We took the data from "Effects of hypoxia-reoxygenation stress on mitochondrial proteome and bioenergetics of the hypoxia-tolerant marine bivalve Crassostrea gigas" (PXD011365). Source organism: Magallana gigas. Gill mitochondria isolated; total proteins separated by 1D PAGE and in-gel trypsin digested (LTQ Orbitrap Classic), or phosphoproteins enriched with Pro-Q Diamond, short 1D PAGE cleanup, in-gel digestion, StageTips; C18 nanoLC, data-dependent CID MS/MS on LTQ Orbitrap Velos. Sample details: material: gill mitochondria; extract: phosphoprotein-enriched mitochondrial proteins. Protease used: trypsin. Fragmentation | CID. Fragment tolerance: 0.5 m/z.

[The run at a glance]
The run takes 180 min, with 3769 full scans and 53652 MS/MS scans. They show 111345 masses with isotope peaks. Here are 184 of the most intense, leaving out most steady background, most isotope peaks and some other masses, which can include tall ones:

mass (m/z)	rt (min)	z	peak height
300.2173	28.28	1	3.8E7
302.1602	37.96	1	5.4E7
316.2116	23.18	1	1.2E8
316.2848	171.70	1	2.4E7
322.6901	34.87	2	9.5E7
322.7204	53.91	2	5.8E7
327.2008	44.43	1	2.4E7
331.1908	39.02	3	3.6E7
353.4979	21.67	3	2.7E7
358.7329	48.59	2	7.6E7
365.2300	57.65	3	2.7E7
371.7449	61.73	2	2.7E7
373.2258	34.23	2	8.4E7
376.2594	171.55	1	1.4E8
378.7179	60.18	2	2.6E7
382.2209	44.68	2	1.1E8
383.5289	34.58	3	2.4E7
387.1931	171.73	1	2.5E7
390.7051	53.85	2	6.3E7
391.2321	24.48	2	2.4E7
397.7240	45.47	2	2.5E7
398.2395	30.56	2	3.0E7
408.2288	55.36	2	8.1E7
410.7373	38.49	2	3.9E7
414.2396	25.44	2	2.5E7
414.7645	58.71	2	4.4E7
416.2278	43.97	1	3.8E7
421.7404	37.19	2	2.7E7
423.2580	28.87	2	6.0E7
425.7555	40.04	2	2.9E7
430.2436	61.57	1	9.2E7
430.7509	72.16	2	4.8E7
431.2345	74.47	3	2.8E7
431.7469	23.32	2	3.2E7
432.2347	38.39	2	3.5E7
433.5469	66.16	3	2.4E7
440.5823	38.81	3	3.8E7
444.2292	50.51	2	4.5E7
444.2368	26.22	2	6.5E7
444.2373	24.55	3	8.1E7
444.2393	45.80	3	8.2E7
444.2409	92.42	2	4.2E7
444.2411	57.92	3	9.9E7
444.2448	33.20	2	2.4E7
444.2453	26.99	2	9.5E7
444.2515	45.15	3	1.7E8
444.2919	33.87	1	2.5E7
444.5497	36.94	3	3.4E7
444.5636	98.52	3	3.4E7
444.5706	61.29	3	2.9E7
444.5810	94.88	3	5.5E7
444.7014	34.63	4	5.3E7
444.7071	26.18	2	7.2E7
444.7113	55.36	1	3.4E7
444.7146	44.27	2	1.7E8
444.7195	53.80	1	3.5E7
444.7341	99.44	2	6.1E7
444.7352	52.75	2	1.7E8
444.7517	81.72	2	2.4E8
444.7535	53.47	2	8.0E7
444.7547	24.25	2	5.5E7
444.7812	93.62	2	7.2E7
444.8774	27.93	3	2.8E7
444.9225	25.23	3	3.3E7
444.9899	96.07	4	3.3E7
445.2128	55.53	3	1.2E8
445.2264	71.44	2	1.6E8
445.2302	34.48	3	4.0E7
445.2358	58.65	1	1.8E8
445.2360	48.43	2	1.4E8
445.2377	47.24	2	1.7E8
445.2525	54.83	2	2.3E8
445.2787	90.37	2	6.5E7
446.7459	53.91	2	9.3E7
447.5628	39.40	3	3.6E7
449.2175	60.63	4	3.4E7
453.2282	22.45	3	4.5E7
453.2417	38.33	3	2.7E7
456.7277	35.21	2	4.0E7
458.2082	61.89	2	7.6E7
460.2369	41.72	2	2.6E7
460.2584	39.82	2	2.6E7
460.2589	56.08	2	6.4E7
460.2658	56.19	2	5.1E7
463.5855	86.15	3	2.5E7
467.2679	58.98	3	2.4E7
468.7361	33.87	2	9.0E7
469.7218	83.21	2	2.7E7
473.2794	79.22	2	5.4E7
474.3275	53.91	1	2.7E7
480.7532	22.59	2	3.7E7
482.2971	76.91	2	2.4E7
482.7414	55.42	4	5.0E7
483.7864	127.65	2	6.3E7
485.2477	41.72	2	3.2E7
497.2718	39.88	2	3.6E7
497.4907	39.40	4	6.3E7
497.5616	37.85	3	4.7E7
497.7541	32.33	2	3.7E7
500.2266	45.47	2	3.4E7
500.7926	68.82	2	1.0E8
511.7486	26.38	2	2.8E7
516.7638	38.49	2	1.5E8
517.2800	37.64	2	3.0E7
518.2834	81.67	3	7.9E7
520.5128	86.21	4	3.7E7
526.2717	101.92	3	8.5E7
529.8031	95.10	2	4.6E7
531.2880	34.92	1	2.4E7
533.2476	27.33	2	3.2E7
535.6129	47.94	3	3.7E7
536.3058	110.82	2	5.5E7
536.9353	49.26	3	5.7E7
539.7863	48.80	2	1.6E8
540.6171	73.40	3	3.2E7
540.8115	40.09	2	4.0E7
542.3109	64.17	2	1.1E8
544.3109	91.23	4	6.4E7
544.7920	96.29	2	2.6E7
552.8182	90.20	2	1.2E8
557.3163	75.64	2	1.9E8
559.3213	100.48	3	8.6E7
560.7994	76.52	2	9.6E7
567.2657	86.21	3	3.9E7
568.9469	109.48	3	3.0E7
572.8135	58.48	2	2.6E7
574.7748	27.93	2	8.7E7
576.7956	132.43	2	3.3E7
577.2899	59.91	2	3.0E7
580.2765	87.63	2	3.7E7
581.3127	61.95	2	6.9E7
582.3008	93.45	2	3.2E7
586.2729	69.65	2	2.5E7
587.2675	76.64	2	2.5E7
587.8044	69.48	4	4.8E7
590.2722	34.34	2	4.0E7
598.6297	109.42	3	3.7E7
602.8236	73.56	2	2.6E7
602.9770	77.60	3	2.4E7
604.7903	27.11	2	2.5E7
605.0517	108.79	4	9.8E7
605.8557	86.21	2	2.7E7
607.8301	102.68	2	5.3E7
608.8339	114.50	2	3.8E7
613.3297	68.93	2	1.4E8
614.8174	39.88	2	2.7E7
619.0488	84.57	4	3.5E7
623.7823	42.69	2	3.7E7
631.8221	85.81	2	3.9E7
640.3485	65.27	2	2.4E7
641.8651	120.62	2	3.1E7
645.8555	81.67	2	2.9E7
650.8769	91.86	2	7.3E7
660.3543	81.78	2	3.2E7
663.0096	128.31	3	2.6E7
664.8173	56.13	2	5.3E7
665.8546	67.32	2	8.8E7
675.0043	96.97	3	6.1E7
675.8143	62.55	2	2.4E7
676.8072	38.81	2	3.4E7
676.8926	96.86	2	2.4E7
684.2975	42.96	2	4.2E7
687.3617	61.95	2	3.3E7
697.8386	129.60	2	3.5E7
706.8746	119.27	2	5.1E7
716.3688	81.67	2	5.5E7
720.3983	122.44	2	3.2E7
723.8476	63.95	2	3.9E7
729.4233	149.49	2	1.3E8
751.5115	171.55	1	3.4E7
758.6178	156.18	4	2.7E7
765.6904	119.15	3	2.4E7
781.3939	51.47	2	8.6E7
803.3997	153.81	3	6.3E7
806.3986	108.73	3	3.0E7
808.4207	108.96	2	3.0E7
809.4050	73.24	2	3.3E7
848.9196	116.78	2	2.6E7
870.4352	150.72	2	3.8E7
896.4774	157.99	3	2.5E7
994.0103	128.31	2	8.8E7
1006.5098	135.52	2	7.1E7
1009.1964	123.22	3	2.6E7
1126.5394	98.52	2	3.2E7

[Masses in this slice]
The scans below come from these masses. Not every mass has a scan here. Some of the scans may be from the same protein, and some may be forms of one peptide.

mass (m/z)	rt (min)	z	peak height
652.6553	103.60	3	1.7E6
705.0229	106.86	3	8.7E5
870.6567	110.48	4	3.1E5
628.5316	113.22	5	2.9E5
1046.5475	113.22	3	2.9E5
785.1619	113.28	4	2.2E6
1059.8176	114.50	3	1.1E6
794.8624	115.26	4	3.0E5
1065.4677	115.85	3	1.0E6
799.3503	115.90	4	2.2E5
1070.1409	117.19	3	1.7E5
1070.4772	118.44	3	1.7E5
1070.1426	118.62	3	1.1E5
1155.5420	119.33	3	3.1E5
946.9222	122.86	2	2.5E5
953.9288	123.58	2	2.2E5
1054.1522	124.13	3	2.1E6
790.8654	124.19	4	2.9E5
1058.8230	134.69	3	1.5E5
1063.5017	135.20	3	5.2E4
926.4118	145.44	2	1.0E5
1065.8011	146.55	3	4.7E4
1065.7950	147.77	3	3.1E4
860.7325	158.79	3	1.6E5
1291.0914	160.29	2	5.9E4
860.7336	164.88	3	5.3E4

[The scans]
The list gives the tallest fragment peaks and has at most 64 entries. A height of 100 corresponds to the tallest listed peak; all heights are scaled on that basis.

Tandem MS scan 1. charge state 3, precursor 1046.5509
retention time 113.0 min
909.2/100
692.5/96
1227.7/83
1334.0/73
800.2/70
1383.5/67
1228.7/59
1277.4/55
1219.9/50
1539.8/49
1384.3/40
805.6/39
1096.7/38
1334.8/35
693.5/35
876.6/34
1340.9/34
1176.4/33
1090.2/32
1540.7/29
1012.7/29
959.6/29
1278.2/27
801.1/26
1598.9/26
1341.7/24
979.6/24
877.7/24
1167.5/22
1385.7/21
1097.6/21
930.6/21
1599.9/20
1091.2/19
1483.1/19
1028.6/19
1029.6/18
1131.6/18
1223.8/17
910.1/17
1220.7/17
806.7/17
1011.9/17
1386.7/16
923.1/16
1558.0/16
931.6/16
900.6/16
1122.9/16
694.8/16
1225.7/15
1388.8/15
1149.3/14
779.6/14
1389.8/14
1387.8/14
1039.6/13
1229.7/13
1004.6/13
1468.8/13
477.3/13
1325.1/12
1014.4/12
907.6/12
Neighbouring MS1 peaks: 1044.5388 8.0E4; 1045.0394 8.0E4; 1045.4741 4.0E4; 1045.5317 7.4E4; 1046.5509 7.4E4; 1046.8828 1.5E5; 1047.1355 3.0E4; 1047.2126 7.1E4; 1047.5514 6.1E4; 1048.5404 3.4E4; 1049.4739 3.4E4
Potential peptides:
* TTGIVLDSGDGVSHTVPIYEGYALPHAIVR	99%
From: a variant or close relative of Actin (O17320, Magallana gigas)
Annotated peaks: y6 = 692.5, y7 = 805.6, y8 = 876.6, y9 = 1039.6, y10 = 1096.7, y11 = 1225.7, y12 = 1388.8, y14 = 1598.9, y14++ = 800.2, y20++ = 1090.2, y22++ = 1176.4, y23++ = 1219.9, y24++ = 1277.4, y25++ = 1334.0, y26++ = 1383.5, b16 = 1539.8, b22++ = 1131.6, b24++ = 1223.8, b26++ = 1340.9, b10 or y17-H2O++ = 959.6, y6 isotope = 693.5, y7 isotope = 806.7, y8 isotope = 877.7, y12 isotope = 1389.8, b16 isotope = 1540.7, y14 isotope = 1599.9

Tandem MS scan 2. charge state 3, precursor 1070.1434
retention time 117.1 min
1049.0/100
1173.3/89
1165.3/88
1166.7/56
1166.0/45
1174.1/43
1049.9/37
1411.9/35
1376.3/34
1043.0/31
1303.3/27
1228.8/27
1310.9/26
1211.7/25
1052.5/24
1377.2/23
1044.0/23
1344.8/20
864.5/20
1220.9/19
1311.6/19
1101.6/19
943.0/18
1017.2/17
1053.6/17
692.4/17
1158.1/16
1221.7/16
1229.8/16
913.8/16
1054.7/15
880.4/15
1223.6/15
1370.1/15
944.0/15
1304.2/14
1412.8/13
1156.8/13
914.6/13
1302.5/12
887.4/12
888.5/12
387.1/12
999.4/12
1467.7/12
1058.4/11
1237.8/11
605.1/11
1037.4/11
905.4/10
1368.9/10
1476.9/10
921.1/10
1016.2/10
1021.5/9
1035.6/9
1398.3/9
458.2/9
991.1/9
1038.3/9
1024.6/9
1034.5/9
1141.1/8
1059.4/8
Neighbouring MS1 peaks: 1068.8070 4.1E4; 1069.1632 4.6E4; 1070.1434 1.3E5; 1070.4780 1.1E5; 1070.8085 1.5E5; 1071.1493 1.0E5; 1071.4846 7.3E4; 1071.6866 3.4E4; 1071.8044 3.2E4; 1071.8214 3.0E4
Potential peptides:
* C(cam)PEAM(ox)FQPSFLGMESSGIHETTYNSIMK	45%
* C(cam)PEAM(ox)FQPSFLGMESSGLHETTYNSIMK	45%
From: a variant or close relative of Actin (O17320, Magallana gigas)
Annotated peaks (first sequence): y10 = 1223.6, y17++ = 943.0, y18++ = 999.4, y21++ = 1165.3, y23++ = 1302.5, y24++ = 1376.3, y25++ = 1411.9, b3 = 387.1, b4 = 458.2, b5 = 605.1, b7 = 880.4

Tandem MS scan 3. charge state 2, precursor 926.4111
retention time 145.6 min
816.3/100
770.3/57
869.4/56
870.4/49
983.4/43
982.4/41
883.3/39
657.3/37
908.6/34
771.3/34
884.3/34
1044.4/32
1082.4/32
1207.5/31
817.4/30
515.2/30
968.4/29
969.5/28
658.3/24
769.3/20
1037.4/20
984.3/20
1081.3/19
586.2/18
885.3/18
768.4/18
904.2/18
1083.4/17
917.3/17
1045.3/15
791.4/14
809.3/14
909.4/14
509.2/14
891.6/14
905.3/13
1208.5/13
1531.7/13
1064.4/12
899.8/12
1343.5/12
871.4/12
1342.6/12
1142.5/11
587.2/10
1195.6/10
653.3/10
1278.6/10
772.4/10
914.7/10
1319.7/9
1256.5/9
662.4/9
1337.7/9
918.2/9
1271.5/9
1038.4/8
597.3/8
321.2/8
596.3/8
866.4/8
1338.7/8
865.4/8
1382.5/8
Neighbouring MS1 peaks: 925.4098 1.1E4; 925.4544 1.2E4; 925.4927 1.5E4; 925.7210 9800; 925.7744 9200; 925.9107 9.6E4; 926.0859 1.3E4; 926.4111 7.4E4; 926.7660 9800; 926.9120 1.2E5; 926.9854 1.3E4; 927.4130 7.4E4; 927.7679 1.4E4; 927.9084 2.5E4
Potential peptides:
* GDEDVAALVIDN(deam)GSGMC(cam)K	30%
From: a variant or close relative of Actin (O17320, Magallana gigas), if the peptide is right
Annotated peaks: y8 = 869.4, y9 = 982.4, y10 = 1081.3, b6 = 587.2, b7 = 658.3, b10 = 983.4, b12-H2O = 1195.6, parent-H2O++ = 917.3, b10 isotope = 984.3

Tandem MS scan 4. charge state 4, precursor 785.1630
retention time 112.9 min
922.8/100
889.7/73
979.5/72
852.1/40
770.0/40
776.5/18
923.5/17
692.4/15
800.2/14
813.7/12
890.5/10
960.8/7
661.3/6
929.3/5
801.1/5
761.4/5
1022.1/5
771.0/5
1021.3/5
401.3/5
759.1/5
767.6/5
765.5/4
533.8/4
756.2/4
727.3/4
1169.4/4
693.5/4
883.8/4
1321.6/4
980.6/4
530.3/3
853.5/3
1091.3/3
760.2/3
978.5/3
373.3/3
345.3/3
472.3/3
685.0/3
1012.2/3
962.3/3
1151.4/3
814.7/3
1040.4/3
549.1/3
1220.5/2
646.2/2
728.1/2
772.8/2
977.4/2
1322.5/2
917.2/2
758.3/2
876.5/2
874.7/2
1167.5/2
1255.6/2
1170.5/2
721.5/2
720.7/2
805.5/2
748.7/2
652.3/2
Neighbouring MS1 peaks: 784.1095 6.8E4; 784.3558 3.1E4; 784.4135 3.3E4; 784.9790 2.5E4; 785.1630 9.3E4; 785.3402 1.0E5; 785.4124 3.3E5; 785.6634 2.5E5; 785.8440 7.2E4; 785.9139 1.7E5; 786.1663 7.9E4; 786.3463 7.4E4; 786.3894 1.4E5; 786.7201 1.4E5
Same neutral mass as scan 1, at another charge and at about the same time. Recurring here: that scan's y6, y7, y8 and y14++.
Potential peptides:
* TTGIVLDSGDGVSHTVPIYEGYALPHAIVR	99%
From: a variant or close relative of Actin (O17320, Magallana gigas)
Annotated peaks: y6 = 692.4, y7 = 805.5, y8 = 876.5, y14++ = 800.2, y18++ = 1012.2, y23+++ = 813.7, y24+++ = 852.1, y25+++ = 889.7, y26+++ = 922.8, y28+++ = 979.5, b4 = 373.3, b5 = 472.3, b16++ = 770.0, y6 isotope = 693.5

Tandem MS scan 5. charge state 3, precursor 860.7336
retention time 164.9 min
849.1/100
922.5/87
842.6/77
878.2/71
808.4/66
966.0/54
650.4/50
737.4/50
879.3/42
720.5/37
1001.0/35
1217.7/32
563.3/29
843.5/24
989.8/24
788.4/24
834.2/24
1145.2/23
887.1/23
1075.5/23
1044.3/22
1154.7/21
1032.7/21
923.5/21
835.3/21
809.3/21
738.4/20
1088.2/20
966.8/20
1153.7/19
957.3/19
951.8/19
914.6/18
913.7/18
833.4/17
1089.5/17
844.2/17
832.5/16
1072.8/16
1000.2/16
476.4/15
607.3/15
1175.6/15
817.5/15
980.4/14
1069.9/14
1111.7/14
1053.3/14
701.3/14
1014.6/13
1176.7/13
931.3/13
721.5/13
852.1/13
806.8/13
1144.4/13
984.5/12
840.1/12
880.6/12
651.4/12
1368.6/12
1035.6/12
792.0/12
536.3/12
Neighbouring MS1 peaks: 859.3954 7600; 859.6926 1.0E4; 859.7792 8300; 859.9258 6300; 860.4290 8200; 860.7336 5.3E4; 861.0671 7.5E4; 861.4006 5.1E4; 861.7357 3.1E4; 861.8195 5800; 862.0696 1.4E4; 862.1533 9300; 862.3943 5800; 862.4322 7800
Potential peptides:
* LC(cam)YVALDFEQEMTTAASSSSLEK	80%
* LC(cam)YVALDFETEMQTAASSSSLEK	5%
From: Actin (O17320, Magallana gigas), if the peptide is right
Annotated peaks (first sequence): y4 = 476.4, y5 = 563.3, y6 = 650.4, y7 = 737.4, y8 = 808.4, y10 = 980.4, y17++ = 931.3, y20++ = 1072.8, b4 = 536.3, b5 = 607.3, b6 = 720.5, b9 = 1111.7, b11 = 1368.6, b15++ = 887.1, b16++ = 922.5, b17++ = 966.0, b19++ = 1053.3, b22++ = 1217.7, b14-H2O++ = 842.6, b15-H2O++ = 878.2, y6 isotope = 651.4, b6 isotope = 721.5, y7 isotope = 738.4, y8 isotope = 809.3

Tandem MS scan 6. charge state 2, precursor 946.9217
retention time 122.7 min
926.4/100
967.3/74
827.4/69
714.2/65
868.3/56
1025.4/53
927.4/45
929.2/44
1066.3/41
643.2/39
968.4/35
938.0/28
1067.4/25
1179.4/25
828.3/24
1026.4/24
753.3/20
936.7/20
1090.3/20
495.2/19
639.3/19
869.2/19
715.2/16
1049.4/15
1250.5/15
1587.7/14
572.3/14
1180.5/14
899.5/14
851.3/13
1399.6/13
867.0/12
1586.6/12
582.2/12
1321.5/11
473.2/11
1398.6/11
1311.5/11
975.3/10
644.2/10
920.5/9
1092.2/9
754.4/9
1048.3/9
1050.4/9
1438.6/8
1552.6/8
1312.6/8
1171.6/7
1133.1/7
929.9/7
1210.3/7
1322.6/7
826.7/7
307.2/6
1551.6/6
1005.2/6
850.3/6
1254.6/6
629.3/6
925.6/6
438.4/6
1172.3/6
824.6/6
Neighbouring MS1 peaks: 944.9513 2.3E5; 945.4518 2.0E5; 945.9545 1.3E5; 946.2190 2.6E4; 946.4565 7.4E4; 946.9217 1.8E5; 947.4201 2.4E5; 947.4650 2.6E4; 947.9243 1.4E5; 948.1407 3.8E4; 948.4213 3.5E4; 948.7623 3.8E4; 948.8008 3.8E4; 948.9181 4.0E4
Potential peptides:
* (ac)-GDEEVAALVVDNGSGMC(cam)K	99%
From: a variant or close relative of Actin (O17320, Magallana gigas)
Annotated peaks: y2 = 307.2, y4 = 495.2, y5 = 582.2, y6 = 639.3, y7 = 753.3, y8 = 868.3, y9 = 967.3, y10 = 1066.3, y11 = 1179.4, y12 = 1250.5, y13 = 1321.5, b4 = 473.2, b5 = 572.3, b6 = 643.2, b7 = 714.2, b8 = 827.4, b9 = 926.4, b10 = 1025.4, b12 = 1254.6, b13 = 1311.5, b14 = 1398.6, b16 = 1586.6, y8-H2O = 850.3, y8-NH3 = 851.3, y10-H2O = 1048.3, y10-NH3 = 1049.4, b15-NH3 = 1438.6, parent-H2O++ = 938.0, b6 isotope = 644.2, b7 isotope = 715.2, y7 isotope = 754.4, b8 isotope = 828.3, y8 isotope = 869.2, b9 isotope = 927.4, y9 isotope = 968.4, b10 isotope = 1026.4, y10-NH3 isotope = 1050.4, y10 isotope = 1067.4, y11 isotope = 1180.5, b13 isotope = 1312.6, y13 isotope = 1322.6, b16 isotope = 1587.7

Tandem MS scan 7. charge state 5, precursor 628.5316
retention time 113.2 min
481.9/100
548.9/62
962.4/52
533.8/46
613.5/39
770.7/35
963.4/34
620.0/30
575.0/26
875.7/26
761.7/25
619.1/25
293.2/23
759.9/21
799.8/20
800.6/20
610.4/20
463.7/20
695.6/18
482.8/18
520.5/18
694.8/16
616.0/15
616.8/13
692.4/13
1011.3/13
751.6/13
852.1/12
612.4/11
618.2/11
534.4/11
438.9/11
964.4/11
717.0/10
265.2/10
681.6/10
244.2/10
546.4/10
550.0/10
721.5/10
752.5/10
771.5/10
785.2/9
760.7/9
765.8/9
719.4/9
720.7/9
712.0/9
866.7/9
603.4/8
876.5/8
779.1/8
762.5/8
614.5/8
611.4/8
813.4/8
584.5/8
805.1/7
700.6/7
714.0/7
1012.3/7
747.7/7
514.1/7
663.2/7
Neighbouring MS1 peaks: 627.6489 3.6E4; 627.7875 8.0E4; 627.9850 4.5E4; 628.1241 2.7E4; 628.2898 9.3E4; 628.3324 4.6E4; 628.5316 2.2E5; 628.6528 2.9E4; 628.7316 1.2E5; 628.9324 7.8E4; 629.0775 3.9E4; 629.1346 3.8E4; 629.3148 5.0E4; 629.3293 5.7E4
Potential peptides:
* TTGIVLDSGDGVSHTVPIYEGYALPHAIVR with an M+1 precursor	90%
From: a variant or close relative of Actin (O17320, Magallana gigas)
Annotated peaks: y6 = 692.4, y8++ = 438.9, y9++ = 520.5, y10++ = 548.9, y11++ = 613.5, y13++ = 751.6, y23+++ = 813.4, b7 = 700.6, b16++ = 770.7, b18++ = 875.7, b15-H2O++ = 712.0

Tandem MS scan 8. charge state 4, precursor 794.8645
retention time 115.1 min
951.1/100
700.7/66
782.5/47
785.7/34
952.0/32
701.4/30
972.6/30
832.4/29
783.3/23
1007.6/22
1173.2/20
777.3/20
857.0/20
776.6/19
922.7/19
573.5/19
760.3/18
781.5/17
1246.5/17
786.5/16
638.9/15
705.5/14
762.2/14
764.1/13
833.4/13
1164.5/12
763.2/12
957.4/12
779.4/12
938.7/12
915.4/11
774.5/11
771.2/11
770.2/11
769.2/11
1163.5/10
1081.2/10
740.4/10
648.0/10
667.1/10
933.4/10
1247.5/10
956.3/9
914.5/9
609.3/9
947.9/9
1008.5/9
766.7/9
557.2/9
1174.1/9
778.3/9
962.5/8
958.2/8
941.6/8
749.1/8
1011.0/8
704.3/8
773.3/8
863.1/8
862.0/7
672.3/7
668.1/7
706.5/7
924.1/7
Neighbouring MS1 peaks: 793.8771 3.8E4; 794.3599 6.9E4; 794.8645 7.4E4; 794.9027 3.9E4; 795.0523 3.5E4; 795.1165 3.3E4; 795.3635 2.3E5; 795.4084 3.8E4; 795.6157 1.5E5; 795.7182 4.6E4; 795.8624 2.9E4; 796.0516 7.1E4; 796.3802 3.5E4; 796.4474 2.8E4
Potential peptides:
* C(cam)PEAVFQPSFLGMESSGIHETTYNSIM(ox)K	85%
From: a variant or close relative of Actin (O17320, Magallana gigas)
Annotated peaks: y6 = 771.2, y15++ = 857.0, y16++ = 922.7, y17++ = 951.1, y18++ = 1007.6, y18+++ = 672.3, y19++ = 1081.2, y21++ = 1173.2, y21+++ = 782.5, b5 = 557.2, b6 = 704.3, b7 = 832.4, b10 = 1163.5, b7 isotope = 833.4

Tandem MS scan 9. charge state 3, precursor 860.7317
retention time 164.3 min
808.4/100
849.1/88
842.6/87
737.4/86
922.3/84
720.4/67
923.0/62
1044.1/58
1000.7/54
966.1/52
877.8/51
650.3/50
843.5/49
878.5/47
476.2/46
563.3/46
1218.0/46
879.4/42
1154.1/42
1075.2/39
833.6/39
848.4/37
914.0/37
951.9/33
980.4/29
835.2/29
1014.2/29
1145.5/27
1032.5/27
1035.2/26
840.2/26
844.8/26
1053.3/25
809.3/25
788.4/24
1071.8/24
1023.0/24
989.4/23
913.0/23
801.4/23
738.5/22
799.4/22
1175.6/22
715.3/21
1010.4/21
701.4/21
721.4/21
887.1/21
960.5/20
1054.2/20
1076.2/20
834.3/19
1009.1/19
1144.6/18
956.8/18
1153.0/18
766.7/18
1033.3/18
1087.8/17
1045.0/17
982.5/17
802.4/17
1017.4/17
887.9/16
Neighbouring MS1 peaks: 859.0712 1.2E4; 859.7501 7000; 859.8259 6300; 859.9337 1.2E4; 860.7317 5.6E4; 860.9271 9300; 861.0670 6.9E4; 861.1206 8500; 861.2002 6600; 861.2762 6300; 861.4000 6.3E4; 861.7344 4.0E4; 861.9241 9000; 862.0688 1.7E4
Potential peptides:
* LC(cam)YVALDFEQEMTTAASSSSLEK	65%
* LC(cam)YVALDFETEMQTAASSSSLEK	10%
From: Actin (O17320, Magallana gigas), if the peptide is right
Annotated peaks (first sequence): y4 = 476.2, y5 = 563.3, y6 = 650.3, y7 = 737.4, y8 = 808.4, y9 = 879.4, y10 = 980.4, y19++ = 1023.0, y21++ = 1154.1, b6 = 720.4, b8 = 982.5, b15++ = 887.1, b16++ = 922.3, b17++ = 966.1, b19++ = 1053.3, b21++ = 1153.0, b22++ = 1218.0, b14-H2O++ = 842.6, b19-H2O++ = 1044.1, b6 isotope = 721.4, y7 isotope = 738.5, y8 isotope = 809.3

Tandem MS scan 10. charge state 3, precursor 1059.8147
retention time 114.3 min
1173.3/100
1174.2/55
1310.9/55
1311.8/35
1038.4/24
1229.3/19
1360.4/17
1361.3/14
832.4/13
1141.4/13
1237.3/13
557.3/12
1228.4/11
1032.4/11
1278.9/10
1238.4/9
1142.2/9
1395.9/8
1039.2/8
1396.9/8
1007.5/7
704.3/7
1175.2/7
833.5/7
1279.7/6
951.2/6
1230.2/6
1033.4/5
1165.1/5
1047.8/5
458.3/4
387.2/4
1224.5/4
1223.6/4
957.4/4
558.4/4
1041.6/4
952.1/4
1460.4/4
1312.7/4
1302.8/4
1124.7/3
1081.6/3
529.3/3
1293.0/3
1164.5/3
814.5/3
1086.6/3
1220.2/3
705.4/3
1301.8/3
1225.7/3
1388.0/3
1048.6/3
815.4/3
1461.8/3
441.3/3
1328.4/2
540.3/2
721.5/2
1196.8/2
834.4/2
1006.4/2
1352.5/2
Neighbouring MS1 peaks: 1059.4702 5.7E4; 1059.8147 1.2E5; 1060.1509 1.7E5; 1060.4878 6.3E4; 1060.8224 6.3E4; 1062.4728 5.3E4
Potential peptides:
* C(cam)PEAVFQPSFLGM(ox)ESSGIHETTYNSIMK with an M+1 precursor	80%
From: a variant or close relative of Actin (O17320, Magallana gigas), if the peptide is right
Annotated peaks: y8 = 957.4, y9 = 1086.6, y10 = 1223.6, y17++ = 951.2, y18++ = 1007.5, y20++ = 1124.7, y21++ = 1173.3, y22++ = 1237.3, y23++ = 1310.9, y24++ = 1360.4, y25++ = 1395.9, y26++ = 1460.4, b3 = 387.2, b4 = 458.3, b5 = 557.3, b6 = 704.3, b7 = 832.4, b7-H2O = 814.5, y22-H2O++ or y22-NH3++ = 1228.4, b5 isotope = 558.4, b6 isotope = 705.4, b7 isotope = 833.5

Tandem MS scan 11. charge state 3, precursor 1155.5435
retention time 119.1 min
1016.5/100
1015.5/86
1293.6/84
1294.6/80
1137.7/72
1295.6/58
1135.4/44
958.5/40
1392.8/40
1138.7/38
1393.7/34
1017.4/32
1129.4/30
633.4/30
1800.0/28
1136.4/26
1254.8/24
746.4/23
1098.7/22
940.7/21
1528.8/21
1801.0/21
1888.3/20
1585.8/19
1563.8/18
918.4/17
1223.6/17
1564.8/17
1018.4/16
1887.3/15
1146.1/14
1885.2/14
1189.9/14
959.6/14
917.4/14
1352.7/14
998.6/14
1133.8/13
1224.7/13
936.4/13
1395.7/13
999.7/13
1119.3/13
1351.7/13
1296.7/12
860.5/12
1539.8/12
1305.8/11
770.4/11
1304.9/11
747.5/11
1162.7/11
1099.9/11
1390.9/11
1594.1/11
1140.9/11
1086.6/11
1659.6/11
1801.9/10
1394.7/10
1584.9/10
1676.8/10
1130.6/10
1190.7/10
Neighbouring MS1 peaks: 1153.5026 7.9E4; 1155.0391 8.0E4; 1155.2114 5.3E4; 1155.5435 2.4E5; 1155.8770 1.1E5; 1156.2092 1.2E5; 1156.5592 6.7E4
Potential peptides:
* FRC(cam)PEAVFQPSFLGMESSGIHETTYNSIMK with an M+1 precursor	80%
* FRC(cam)PEAVFQ(deam)PSFLGMESSGIHETTYNSIMK	5%
From: a variant or close relative of Actin (O17320, Magallana gigas)
Annotated peaks (first sequence): y9 = 1086.6, y10 = 1223.6, b7 = 860.5, b9 = 1135.4, b21++ = 1189.9, b23++ = 1304.9, b25+++ = 958.5, b28++ = 1594.1, b29++ = 1659.6, b28-H2O++ = 1584.9, b9 isotope = 1136.4, y10 isotope = 1224.7

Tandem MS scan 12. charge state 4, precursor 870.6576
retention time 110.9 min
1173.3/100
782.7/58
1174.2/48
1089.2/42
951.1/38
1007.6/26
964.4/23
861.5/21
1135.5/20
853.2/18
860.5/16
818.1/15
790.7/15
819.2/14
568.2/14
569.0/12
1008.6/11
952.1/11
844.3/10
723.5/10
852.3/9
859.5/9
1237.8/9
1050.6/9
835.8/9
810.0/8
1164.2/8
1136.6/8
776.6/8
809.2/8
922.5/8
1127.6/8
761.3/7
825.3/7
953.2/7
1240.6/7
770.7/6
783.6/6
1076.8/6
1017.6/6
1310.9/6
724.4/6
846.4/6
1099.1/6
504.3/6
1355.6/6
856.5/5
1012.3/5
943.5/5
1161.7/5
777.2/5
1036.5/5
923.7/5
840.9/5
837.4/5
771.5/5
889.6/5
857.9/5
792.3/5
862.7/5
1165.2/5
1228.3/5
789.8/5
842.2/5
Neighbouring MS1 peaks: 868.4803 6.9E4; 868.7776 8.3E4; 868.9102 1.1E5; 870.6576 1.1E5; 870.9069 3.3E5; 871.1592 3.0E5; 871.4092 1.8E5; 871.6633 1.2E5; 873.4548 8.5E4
Compared with scan 8, the neutral mass is about 303.17 Da heavier. Recurring here: scan 8's y16++, y17++, y21++ and y21+++. Shifted by that mass: scan 8's b5 to 860.5 (b7 here), b7 to 1135.5 (b9 here).
Potential peptides:
* FRC(cam)PEAVFQPSFLGMESSGIHETTYNSIM(ox)K	80%
* FRC(cam)PEAVFQPSFLGM(ox)ESSGIHETTYNSIMK	10%
From: a variant or close relative of Actin (O17320, Magallana gigas)
Annotated peaks (first sequence): y16++ = 922.5, y17++ = 951.1, y21++ = 1173.3, y21+++ = 782.7, y23++ = 1310.9, b6 = 761.3, b7 = 860.5, b9 = 1135.5, b9++ = 568.2, b13++ = 790.7, y18++ or b8 = 1007.6, b9 isotope = 1136.6

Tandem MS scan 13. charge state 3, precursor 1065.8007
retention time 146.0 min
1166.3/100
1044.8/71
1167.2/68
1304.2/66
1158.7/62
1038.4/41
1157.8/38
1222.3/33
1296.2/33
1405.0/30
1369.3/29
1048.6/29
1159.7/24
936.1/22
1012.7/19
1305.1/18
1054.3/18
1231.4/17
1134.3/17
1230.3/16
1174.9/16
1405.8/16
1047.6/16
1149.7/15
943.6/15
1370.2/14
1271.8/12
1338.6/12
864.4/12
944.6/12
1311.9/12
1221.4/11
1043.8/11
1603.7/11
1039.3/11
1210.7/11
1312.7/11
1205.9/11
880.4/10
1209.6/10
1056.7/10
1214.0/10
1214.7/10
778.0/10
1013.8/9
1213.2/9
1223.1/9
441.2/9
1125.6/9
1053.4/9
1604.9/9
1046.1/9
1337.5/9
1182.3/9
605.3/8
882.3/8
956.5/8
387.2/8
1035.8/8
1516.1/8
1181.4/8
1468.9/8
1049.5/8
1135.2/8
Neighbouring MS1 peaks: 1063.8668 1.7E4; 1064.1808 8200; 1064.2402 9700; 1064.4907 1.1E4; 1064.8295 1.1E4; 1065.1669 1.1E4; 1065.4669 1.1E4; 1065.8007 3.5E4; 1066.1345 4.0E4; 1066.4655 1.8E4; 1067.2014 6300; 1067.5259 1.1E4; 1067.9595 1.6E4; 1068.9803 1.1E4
Potential peptides:
* C(cam)PEAM(ox)FQPSFLGMESSGIHETSYNSIMK with an M+1 precursor	35%
* C(cam)PEAM(ox)FQPSFLGMESSGIHETSYN(deam)SIMK	30%
* C(cam)PEAM(ox)FQ(deam)PSFLGMESSGIHETSYNSIMK	5%
From: Actin (O17320, Magallana gigas), if the peptide is right
Annotated peaks (first sequence): y8 = 943.6, y10 = 1209.6, y17++ = 936.1, y21++ = 1157.8, y22++ = 1222.3, y23+++ = 864.4, y24++ = 1369.3, y25++ = 1405.0, b3 = 387.2, b7 = 880.4, y22-H2O++ = 1213.2

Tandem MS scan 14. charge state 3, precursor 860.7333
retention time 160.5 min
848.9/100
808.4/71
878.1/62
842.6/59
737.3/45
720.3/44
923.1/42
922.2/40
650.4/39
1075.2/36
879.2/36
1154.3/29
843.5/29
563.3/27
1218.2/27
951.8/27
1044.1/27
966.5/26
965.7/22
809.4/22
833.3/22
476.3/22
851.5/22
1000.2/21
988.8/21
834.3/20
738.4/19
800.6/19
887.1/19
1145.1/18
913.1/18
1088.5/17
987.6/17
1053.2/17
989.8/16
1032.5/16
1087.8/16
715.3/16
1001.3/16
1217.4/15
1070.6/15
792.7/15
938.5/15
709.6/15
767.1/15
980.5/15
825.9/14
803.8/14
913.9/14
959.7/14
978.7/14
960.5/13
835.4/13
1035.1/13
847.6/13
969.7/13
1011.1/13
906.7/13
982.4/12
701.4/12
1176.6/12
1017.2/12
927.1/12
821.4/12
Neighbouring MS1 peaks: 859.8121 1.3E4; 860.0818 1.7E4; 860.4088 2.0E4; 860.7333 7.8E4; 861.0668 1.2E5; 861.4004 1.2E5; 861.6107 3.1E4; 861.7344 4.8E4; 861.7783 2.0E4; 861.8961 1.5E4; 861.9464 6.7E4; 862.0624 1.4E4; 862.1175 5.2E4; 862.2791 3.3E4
Potential peptides: unknown

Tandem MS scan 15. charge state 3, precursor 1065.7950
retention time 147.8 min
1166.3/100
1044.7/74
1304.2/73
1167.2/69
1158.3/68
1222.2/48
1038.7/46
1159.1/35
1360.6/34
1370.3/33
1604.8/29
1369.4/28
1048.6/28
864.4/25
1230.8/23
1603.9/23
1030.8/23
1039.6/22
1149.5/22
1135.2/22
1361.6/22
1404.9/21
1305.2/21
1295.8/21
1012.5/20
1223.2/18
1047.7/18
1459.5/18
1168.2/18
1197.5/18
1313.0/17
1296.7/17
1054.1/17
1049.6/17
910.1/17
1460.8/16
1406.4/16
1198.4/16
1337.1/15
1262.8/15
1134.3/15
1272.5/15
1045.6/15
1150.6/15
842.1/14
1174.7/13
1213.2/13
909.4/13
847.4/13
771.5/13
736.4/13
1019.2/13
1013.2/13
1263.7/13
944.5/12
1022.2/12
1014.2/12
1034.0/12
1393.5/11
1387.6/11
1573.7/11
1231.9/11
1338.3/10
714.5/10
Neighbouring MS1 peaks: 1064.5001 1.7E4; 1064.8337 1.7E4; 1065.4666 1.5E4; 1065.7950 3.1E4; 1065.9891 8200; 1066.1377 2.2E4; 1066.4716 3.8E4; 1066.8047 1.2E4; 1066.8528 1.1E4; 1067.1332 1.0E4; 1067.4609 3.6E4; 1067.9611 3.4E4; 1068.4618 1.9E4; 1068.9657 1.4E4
Potential peptides:
* C(cam)PEAMFQPSFLGM(ox)ESSGIHETSYN(deam)SIMK	35%
* C(cam)PEAMFQPSFLGMESSGIHETSYN(deam)SIM(ox)K	20%
From: Actin (O17320, Magallana gigas), if the peptide is right
Annotated peaks (first sequence): y21++ = 1166.3, y22++ = 1230.8, y23++ = 1304.2, b6 = 736.4, b7 = 864.4, b9 = 1048.6, b26++ = 1459.5, y24-H2O++ = 1360.6, b7-NH3 = 847.4, y8 or y17++ = 944.5, b9 isotope = 1049.6

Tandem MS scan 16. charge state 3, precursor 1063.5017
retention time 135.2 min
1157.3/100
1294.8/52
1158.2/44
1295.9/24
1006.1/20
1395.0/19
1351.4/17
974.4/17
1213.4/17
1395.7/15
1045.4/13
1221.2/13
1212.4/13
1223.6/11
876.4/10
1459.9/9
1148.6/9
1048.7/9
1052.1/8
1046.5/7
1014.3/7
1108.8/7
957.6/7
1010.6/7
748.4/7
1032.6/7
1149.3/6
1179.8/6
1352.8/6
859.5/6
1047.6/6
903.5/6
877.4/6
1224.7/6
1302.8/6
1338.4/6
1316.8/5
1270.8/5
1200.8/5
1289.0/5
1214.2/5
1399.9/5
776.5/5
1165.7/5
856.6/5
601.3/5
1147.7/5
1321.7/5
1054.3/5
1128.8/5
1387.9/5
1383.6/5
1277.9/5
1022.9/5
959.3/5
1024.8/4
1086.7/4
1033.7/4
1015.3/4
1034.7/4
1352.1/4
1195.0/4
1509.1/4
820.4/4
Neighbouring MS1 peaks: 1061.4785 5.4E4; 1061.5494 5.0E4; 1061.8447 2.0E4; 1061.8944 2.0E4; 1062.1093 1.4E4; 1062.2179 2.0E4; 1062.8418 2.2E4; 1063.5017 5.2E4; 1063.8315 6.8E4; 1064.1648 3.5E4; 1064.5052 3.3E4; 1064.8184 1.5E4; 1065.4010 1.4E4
Potential peptides:
* C(pam)PESLFQPSFLGMESAGIHETTYNSIMK	35%
From: a variant or close relative of Actin (O17320, Magallana gigas), if the peptide is right
Annotated peaks: y7 = 856.6, y8 = 957.6, y9 = 1086.7, y10 = 1223.6, y14++ = 776.5, y20++ = 1108.8, y21++ = 1157.3, y22++ = 1221.2, y23++ = 1294.8, y24++ = 1351.4, y25++ = 1395.0, b5 = 601.3, b6 = 748.4, b7 = 876.4, b19++ = 1052.1, b25++ = 1399.9, b7-NH3 = 859.5, y22-H2O++ or y22-NH3++ = 1212.4, b7 isotope = 877.4, y10 isotope = 1224.7

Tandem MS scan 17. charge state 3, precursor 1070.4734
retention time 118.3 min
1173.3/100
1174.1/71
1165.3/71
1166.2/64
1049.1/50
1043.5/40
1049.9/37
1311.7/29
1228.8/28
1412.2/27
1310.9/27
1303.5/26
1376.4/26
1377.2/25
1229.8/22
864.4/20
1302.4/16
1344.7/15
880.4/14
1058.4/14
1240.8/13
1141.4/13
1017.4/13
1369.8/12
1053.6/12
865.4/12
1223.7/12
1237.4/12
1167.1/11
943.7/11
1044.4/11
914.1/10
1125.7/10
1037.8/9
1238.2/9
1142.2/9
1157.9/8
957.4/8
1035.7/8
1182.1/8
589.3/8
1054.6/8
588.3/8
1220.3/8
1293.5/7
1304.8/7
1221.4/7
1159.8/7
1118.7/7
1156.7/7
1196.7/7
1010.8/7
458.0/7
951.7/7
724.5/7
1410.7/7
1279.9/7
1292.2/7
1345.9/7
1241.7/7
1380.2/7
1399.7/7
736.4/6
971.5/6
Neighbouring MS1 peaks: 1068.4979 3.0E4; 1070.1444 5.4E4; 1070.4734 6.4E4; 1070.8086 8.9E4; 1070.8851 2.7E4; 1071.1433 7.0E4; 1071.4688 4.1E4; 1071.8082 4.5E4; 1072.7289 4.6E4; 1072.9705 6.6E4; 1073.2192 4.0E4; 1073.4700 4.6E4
Potential peptides:
* C(cam)PEAMFQPSFLGM(ox)ESSGIHETTYNSIMK with an M+1 precursor	20%
* C(cam)PEAMFQ(deam)PSFLGM(ox)ESSGIHETTYNSIMK	10%
* C(cam)PEAMFQ(deam)PSFLGM(ox)ESSGLHETTYNSIMK	10%
* C(cam)PEAMFQPSFLGM(ox)ESSGIHETTYN(deam)SIMK	5%
From: a variant or close relative of Actin (O17320, Magallana gigas), if the peptide is right
Annotated peaks (first sequence): y8 = 957.4, y10 = 1223.7, y21++ = 1173.3, y22++ = 1237.4, y23++ = 1310.9, y24++ = 1376.4, b5 = 589.3, b6 = 736.4, b7 = 864.4, b7 isotope = 865.4

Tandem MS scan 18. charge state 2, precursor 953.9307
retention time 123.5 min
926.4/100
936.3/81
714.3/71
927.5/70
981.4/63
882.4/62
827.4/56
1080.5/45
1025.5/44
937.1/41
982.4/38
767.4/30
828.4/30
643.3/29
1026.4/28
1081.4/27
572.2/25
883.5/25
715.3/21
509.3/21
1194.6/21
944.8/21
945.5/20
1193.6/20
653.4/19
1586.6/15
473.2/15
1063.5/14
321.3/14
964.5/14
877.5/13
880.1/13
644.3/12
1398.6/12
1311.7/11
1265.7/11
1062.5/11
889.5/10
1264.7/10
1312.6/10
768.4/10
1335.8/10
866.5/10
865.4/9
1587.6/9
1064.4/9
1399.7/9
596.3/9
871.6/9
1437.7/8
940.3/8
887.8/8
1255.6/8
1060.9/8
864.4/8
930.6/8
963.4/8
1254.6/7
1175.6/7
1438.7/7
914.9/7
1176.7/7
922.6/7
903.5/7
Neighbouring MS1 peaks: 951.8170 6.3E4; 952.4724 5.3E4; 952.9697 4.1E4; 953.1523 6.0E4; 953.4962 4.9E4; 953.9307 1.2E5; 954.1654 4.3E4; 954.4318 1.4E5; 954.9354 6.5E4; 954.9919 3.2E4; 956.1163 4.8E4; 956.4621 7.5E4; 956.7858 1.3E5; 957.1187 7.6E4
Potential peptides:
* (ac)-GDEDIAALVVDNGTGMC(cam)K	99%
From: a variant or close relative of Actin (O17320, Magallana gigas)
Annotated peaks: y5 = 596.3, y6 = 653.4, y7 = 767.4, y8 = 882.4, y9 = 981.4, y10 = 1080.5, y11 = 1193.6, y12 = 1264.7, y13 = 1335.8, b5 = 572.2, b6 = 643.3, b7 = 714.3, b8 = 827.4, b9 = 926.4, b10 = 1025.5, b12 = 1254.6, b13 = 1311.7, y8-H2O = 864.4, y8-NH3 = 865.4, y9-H2O = 963.4, y9-NH3 = 964.5, y10-H2O = 1062.5, y10-NH3 = 1063.5, y11-H2O = 1175.6, parent-H2O++ = 944.8, b6 isotope = 644.3, b7 isotope = 715.3, y7 isotope = 768.4, b8 isotope = 828.4, y8 isotope = 883.5, b9 isotope = 927.5, y9 isotope = 982.4, b10 isotope = 1026.4, y10-NH3 isotope = 1064.4, y10 isotope = 1081.4, b13 isotope = 1312.6

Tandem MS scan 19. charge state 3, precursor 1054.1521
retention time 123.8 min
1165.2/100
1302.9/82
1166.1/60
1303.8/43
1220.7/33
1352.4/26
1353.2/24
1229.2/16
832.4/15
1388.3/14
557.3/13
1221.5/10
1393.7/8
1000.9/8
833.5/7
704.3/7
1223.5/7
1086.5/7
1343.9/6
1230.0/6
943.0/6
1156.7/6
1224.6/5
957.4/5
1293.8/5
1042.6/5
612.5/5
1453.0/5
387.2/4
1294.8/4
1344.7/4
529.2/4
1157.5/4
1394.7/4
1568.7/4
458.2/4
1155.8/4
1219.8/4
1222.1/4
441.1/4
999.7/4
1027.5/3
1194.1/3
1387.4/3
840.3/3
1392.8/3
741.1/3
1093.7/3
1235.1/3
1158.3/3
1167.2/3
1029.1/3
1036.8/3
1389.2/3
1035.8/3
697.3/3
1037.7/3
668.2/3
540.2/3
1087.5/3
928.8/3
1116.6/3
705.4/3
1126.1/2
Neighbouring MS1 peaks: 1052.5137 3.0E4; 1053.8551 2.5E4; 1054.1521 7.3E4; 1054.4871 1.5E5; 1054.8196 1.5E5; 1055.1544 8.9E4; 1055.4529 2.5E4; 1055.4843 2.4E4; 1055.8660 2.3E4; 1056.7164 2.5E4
Relative to scan 8, this peptide measures about 15.99 Da lighter. The peaks in common include scan 8's b5, b6 and b7. Moved by the same mass, divided by the ion's charge: scan 8's y17++ to 943.0, y21++ to 1165.2.
Potential peptides:
* C(cam)PEAVFQPSFLGMESSGIHETTYNSIMK	90%
From: a variant or close relative of Actin (O17320, Magallana gigas)
Annotated peaks: y8 = 957.4, y9 = 1086.5, y10 = 1223.5, y12 = 1393.7, y12++ = 697.3, y17++ = 943.0, y20++ = 1116.6, y21++ = 1165.2, y22++ = 1229.2, y23++ = 1302.9, y24++ = 1352.4, b3 = 387.2, b4 = 458.2, b5 = 557.3, b6 = 704.3, b7 = 832.4, a5 = 529.2, b6 isotope = 705.4, b7 isotope = 833.5, y9 isotope = 1087.5, y10 isotope = 1224.6, y12 isotope = 1394.7

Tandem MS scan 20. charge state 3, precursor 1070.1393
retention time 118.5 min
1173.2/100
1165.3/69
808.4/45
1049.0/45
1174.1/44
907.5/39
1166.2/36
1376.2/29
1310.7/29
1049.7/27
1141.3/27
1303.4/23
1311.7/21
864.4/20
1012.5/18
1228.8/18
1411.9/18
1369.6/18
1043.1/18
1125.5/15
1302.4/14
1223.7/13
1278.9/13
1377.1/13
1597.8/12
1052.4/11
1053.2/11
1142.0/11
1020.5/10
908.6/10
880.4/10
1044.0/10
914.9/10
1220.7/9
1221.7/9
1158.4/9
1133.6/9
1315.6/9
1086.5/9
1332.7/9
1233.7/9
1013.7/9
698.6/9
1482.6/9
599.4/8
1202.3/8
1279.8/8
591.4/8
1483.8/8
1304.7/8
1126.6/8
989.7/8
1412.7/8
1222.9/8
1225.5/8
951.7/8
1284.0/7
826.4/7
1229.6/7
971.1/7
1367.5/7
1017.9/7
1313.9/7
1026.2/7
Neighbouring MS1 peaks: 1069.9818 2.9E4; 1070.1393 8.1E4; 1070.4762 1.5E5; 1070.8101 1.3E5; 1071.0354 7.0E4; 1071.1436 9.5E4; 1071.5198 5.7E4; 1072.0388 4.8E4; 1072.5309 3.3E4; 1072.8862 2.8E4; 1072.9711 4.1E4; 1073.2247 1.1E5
Potential peptides:
* C(cam)PEAM(ox)FQPSFLGMESSGIHE(me)TSYNSIMK	20%
* C(cam)PEAMFQPSFLGM(ox)ESSGIHE(me)TSYNSIMK	10%
From: Actin (O17320, Magallana gigas), if the peptide is right
Annotated peaks (first sequence): y9 = 1086.5, y10 = 1223.7, y16++ = 914.9, y21++ = 1165.3, y24++ = 1376.2, y25++ = 1411.9, b7 = 880.4, b20++ = 1133.6

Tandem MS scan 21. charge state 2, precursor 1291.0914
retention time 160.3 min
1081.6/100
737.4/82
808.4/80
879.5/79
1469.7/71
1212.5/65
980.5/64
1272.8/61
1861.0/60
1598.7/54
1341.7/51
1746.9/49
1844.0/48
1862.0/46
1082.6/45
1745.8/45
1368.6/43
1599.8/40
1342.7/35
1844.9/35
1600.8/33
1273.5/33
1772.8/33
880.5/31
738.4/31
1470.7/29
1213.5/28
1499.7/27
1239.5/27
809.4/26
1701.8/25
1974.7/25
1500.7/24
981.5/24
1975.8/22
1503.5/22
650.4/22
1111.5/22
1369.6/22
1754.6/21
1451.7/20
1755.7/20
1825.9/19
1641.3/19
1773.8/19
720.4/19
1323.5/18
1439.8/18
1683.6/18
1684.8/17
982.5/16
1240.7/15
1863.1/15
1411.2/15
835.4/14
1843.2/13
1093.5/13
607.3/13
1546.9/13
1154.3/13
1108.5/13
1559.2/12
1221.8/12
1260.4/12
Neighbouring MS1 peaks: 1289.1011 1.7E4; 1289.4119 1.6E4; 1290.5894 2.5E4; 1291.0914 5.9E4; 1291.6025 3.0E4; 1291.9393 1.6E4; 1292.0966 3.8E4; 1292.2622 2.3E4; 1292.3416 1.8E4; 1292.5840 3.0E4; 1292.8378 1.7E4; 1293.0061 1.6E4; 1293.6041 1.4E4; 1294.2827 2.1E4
Potential peptides:
* LC(cam)YVALDFEQEMTTAASSSSLEK with an M+1 precursor	90%
From: Actin (O17320, Magallana gigas)
Annotated peaks: y6 = 650.4, y7 = 737.4, y8 = 808.4, y9 = 879.5, y10 = 980.5, y11 = 1081.6, y12 = 1212.5, y13 = 1341.7, y14 = 1469.7, y15 = 1598.7, y16 = 1745.8, y17 = 1861.0, y21++ = 1154.3, b5 = 607.3, b6 = 720.4, b7 = 835.4, b8 = 982.5, b9 = 1111.5, b10 = 1239.5, b11 = 1368.6, b12 = 1499.7, b14 = 1701.8, b15 = 1772.8, b16 = 1844.0, y14-H2O = 1451.7, b9-H2O = 1093.5, b16-H2O = 1825.9, y7 isotope = 738.4, y8 isotope = 809.4, y9 isotope = 880.5, y10 isotope = 981.5, y11 isotope = 1082.6, y12 isotope = 1213.5, b10 isotope = 1240.7, y13 isotope = 1342.7, b11 isotope = 1369.6, y14 isotope = 1470.7, b12 isotope = 1500.7, y15 isotope = 1599.8, y16 isotope = 1746.9, b15 isotope = 1773.8, b16 isotope = 1844.9, y17 isotope = 1862.0

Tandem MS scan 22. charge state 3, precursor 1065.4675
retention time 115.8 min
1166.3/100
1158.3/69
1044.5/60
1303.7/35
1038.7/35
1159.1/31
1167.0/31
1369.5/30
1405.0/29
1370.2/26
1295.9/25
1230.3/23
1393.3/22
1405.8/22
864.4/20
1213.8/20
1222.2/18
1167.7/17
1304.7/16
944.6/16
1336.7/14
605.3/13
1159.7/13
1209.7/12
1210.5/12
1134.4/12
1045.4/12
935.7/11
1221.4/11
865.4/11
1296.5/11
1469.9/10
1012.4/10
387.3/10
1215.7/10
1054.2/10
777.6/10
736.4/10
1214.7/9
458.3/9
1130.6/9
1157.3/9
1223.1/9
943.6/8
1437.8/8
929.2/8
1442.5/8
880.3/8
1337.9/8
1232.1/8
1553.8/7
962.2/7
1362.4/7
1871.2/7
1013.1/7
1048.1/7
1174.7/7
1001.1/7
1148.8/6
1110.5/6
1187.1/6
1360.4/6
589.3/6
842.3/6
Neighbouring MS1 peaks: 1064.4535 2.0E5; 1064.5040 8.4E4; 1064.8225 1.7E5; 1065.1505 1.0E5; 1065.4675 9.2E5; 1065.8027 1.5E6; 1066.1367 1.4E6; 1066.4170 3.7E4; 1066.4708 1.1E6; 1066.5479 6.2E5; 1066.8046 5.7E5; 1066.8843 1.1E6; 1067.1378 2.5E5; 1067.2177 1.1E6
Potential peptides:
* C(cam)PEAMFQPSFLGM(ox)ESSGIHETSYNSIMK	85%
From: Actin (O17320, Magallana gigas)
Annotated peaks: y7 = 842.3, y10 = 1209.7, y10++ = 605.3, y14 = 1553.8, y14++ = 777.6, y21++ = 1166.3, y22++ = 1230.3, y23++ = 1303.7, y24++ = 1369.5, y25++ = 1405.0, y27+++ = 1012.4, b3 = 387.3, b4 = 458.3, b5 = 589.3, b6 = 736.4, b7 = 864.4, y21-H2O++ = 1157.3, b7 isotope = 865.4

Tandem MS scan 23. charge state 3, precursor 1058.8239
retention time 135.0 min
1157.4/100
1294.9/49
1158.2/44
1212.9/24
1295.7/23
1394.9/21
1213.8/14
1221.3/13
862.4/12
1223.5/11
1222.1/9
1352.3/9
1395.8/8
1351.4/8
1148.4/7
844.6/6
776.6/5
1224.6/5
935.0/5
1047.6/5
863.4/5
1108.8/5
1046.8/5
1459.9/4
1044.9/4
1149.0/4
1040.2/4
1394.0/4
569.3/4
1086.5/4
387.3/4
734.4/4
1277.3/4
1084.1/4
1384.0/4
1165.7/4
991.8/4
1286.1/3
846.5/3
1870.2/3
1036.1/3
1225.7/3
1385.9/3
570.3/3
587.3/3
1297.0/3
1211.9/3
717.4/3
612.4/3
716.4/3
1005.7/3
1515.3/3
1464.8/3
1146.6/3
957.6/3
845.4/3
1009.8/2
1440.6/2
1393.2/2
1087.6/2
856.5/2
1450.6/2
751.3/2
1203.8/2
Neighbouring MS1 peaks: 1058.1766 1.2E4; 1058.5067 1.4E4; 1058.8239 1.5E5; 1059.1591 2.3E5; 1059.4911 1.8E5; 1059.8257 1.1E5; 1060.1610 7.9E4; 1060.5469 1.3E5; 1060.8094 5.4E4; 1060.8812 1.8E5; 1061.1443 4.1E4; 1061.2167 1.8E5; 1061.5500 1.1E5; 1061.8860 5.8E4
Potential peptides:
* C(cam)PESLFQPSFLGMESAGIHETTYNSIMK	99%
From: a variant or close relative of Actin (O17320, Magallana gigas)
Annotated peaks: y7 = 856.5, y8 = 957.6, y9 = 1086.5, y10 = 1223.5, y10++ = 612.4, y13 = 1464.8, y14++ = 776.6, y17++ = 935.0, y18++ = 991.8, y20++ = 1108.8, y21++ = 1157.4, y22++ = 1221.3, y23++ = 1294.9, y24++ = 1351.4, y25++ = 1394.9, b3 = 387.3, b5 = 587.3, b6 = 734.4, b7 = 862.4, b19++ = 1044.9, b5-H2O = 569.3, b7 isotope = 863.4, y9 isotope = 1087.6, y10 isotope = 1224.6

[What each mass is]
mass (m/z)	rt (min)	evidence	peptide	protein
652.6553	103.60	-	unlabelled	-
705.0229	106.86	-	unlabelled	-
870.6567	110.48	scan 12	FRC(cam)PEAVFQPSFLGMESSGIHETTYNSIM(ox)K (site uncertain)	a variant or close relative of Actin (O17320)
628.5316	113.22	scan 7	TTGIVLDSGDGVSHTVPIYEGYALPHAIVR with an M+1 precursor	a variant or close relative of Actin (O17320)
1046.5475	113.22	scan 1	TTGIVLDSGDGVSHTVPIYEGYALPHAIVR	a variant or close relative of Actin (O17320)
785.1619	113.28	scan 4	TTGIVLDSGDGVSHTVPIYEGYALPHAIVR	a variant or close relative of Actin (O17320)
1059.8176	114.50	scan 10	C(cam)PEAVFQPSFLGM(ox)ESSGIHETTYNSIMK with an M+1 precursor (uncertain)	a variant or close relative of Actin (O17320), if the peptide is right
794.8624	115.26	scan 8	C(cam)PEAVFQPSFLGMESSGIHETTYNSIM(ox)K	a variant or close relative of Actin (O17320)
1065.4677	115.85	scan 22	C(cam)PEAMFQPSFLGM(ox)ESSGIHETSYNSIMK	Actin (O17320)
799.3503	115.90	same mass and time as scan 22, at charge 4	C(cam)PEAMFQPSFLGM(ox)ESSGIHETSYNSIMK	Actin (O17320)
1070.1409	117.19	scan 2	C(cam)PEAM(ox)FQPSFLGMESSGIHETTYNSIMK (I or L uncertain)	a variant or close relative of Actin (O17320)
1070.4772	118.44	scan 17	C(cam)PEAMFQPSFLGM(ox)ESSGIHETTYNSIMK with an M+1 precursor (only a guess)	a variant or close relative of Actin (O17320), if the peptide is right
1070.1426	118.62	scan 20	C(cam)PEAM(ox)FQPSFLGMESSGIHE(me)TSYNSIMK (only a guess)	Actin (O17320), if the peptide is right
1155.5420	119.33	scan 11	FRC(cam)PEAVFQPSFLGMESSGIHETTYNSIMK with an M+1 precursor (uncertain)	a variant or close relative of Actin (O17320)
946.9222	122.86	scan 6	(ac)-GDEEVAALVVDNGSGMC(cam)K	a variant or close relative of Actin (O17320)
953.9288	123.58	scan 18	(ac)-GDEDIAALVVDNGTGMC(cam)K	a variant or close relative of Actin (O17320)
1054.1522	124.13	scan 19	C(cam)PEAVFQPSFLGMESSGIHETTYNSIMK	a variant or close relative of Actin (O17320)
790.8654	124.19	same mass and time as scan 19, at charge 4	C(cam)PEAVFQPSFLGMESSGIHETTYNSIMK	a variant or close relative of Actin (O17320)
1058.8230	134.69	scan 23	C(cam)PESLFQPSFLGMESAGIHETTYNSIMK	a variant or close relative of Actin (O17320)
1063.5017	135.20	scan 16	C(pam)PESLFQPSFLGMESAGIHETTYNSIMK (only a guess)	a variant or close relative of Actin (O17320), if the peptide is right
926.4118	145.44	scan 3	GDEDVAALVIDN(deam)GSGMC(cam)K (only a guess)	a variant or close relative of Actin (O17320), if the peptide is right
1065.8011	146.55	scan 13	C(cam)PEAM(ox)FQPSFLGMESSGIHETSYNSIMK with an M+1 precursor (only a guess)	Actin (O17320), if the peptide is right
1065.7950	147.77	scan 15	C(cam)PEAMFQPSFLGM(ox)ESSGIHETSYN(deam)SIMK (only a guess)	Actin (O17320), if the peptide is right
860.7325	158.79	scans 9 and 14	LC(cam)YVALDFEQEMTTAASSSSLEK (uncertain)	Actin (O17320), if the peptide is right
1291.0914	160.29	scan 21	LC(cam)YVALDFEQEMTTAASSSSLEK with an M+1 precursor	Actin (O17320)
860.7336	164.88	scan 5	LC(cam)YVALDFEQEMTTAASSSSLEK (uncertain)	Actin (O17320), if the peptide is right

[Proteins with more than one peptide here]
- Scans 1, 2, 4, 6, 7, 8, 11, 12, 18, 19, 21, 22 and 23: 9 peptides of Actin (O17320, Magallana gigas) or of its close relatives. Scans 3, 5, 9, 10, 13, 15, 16, 17 and 20 may belong here too.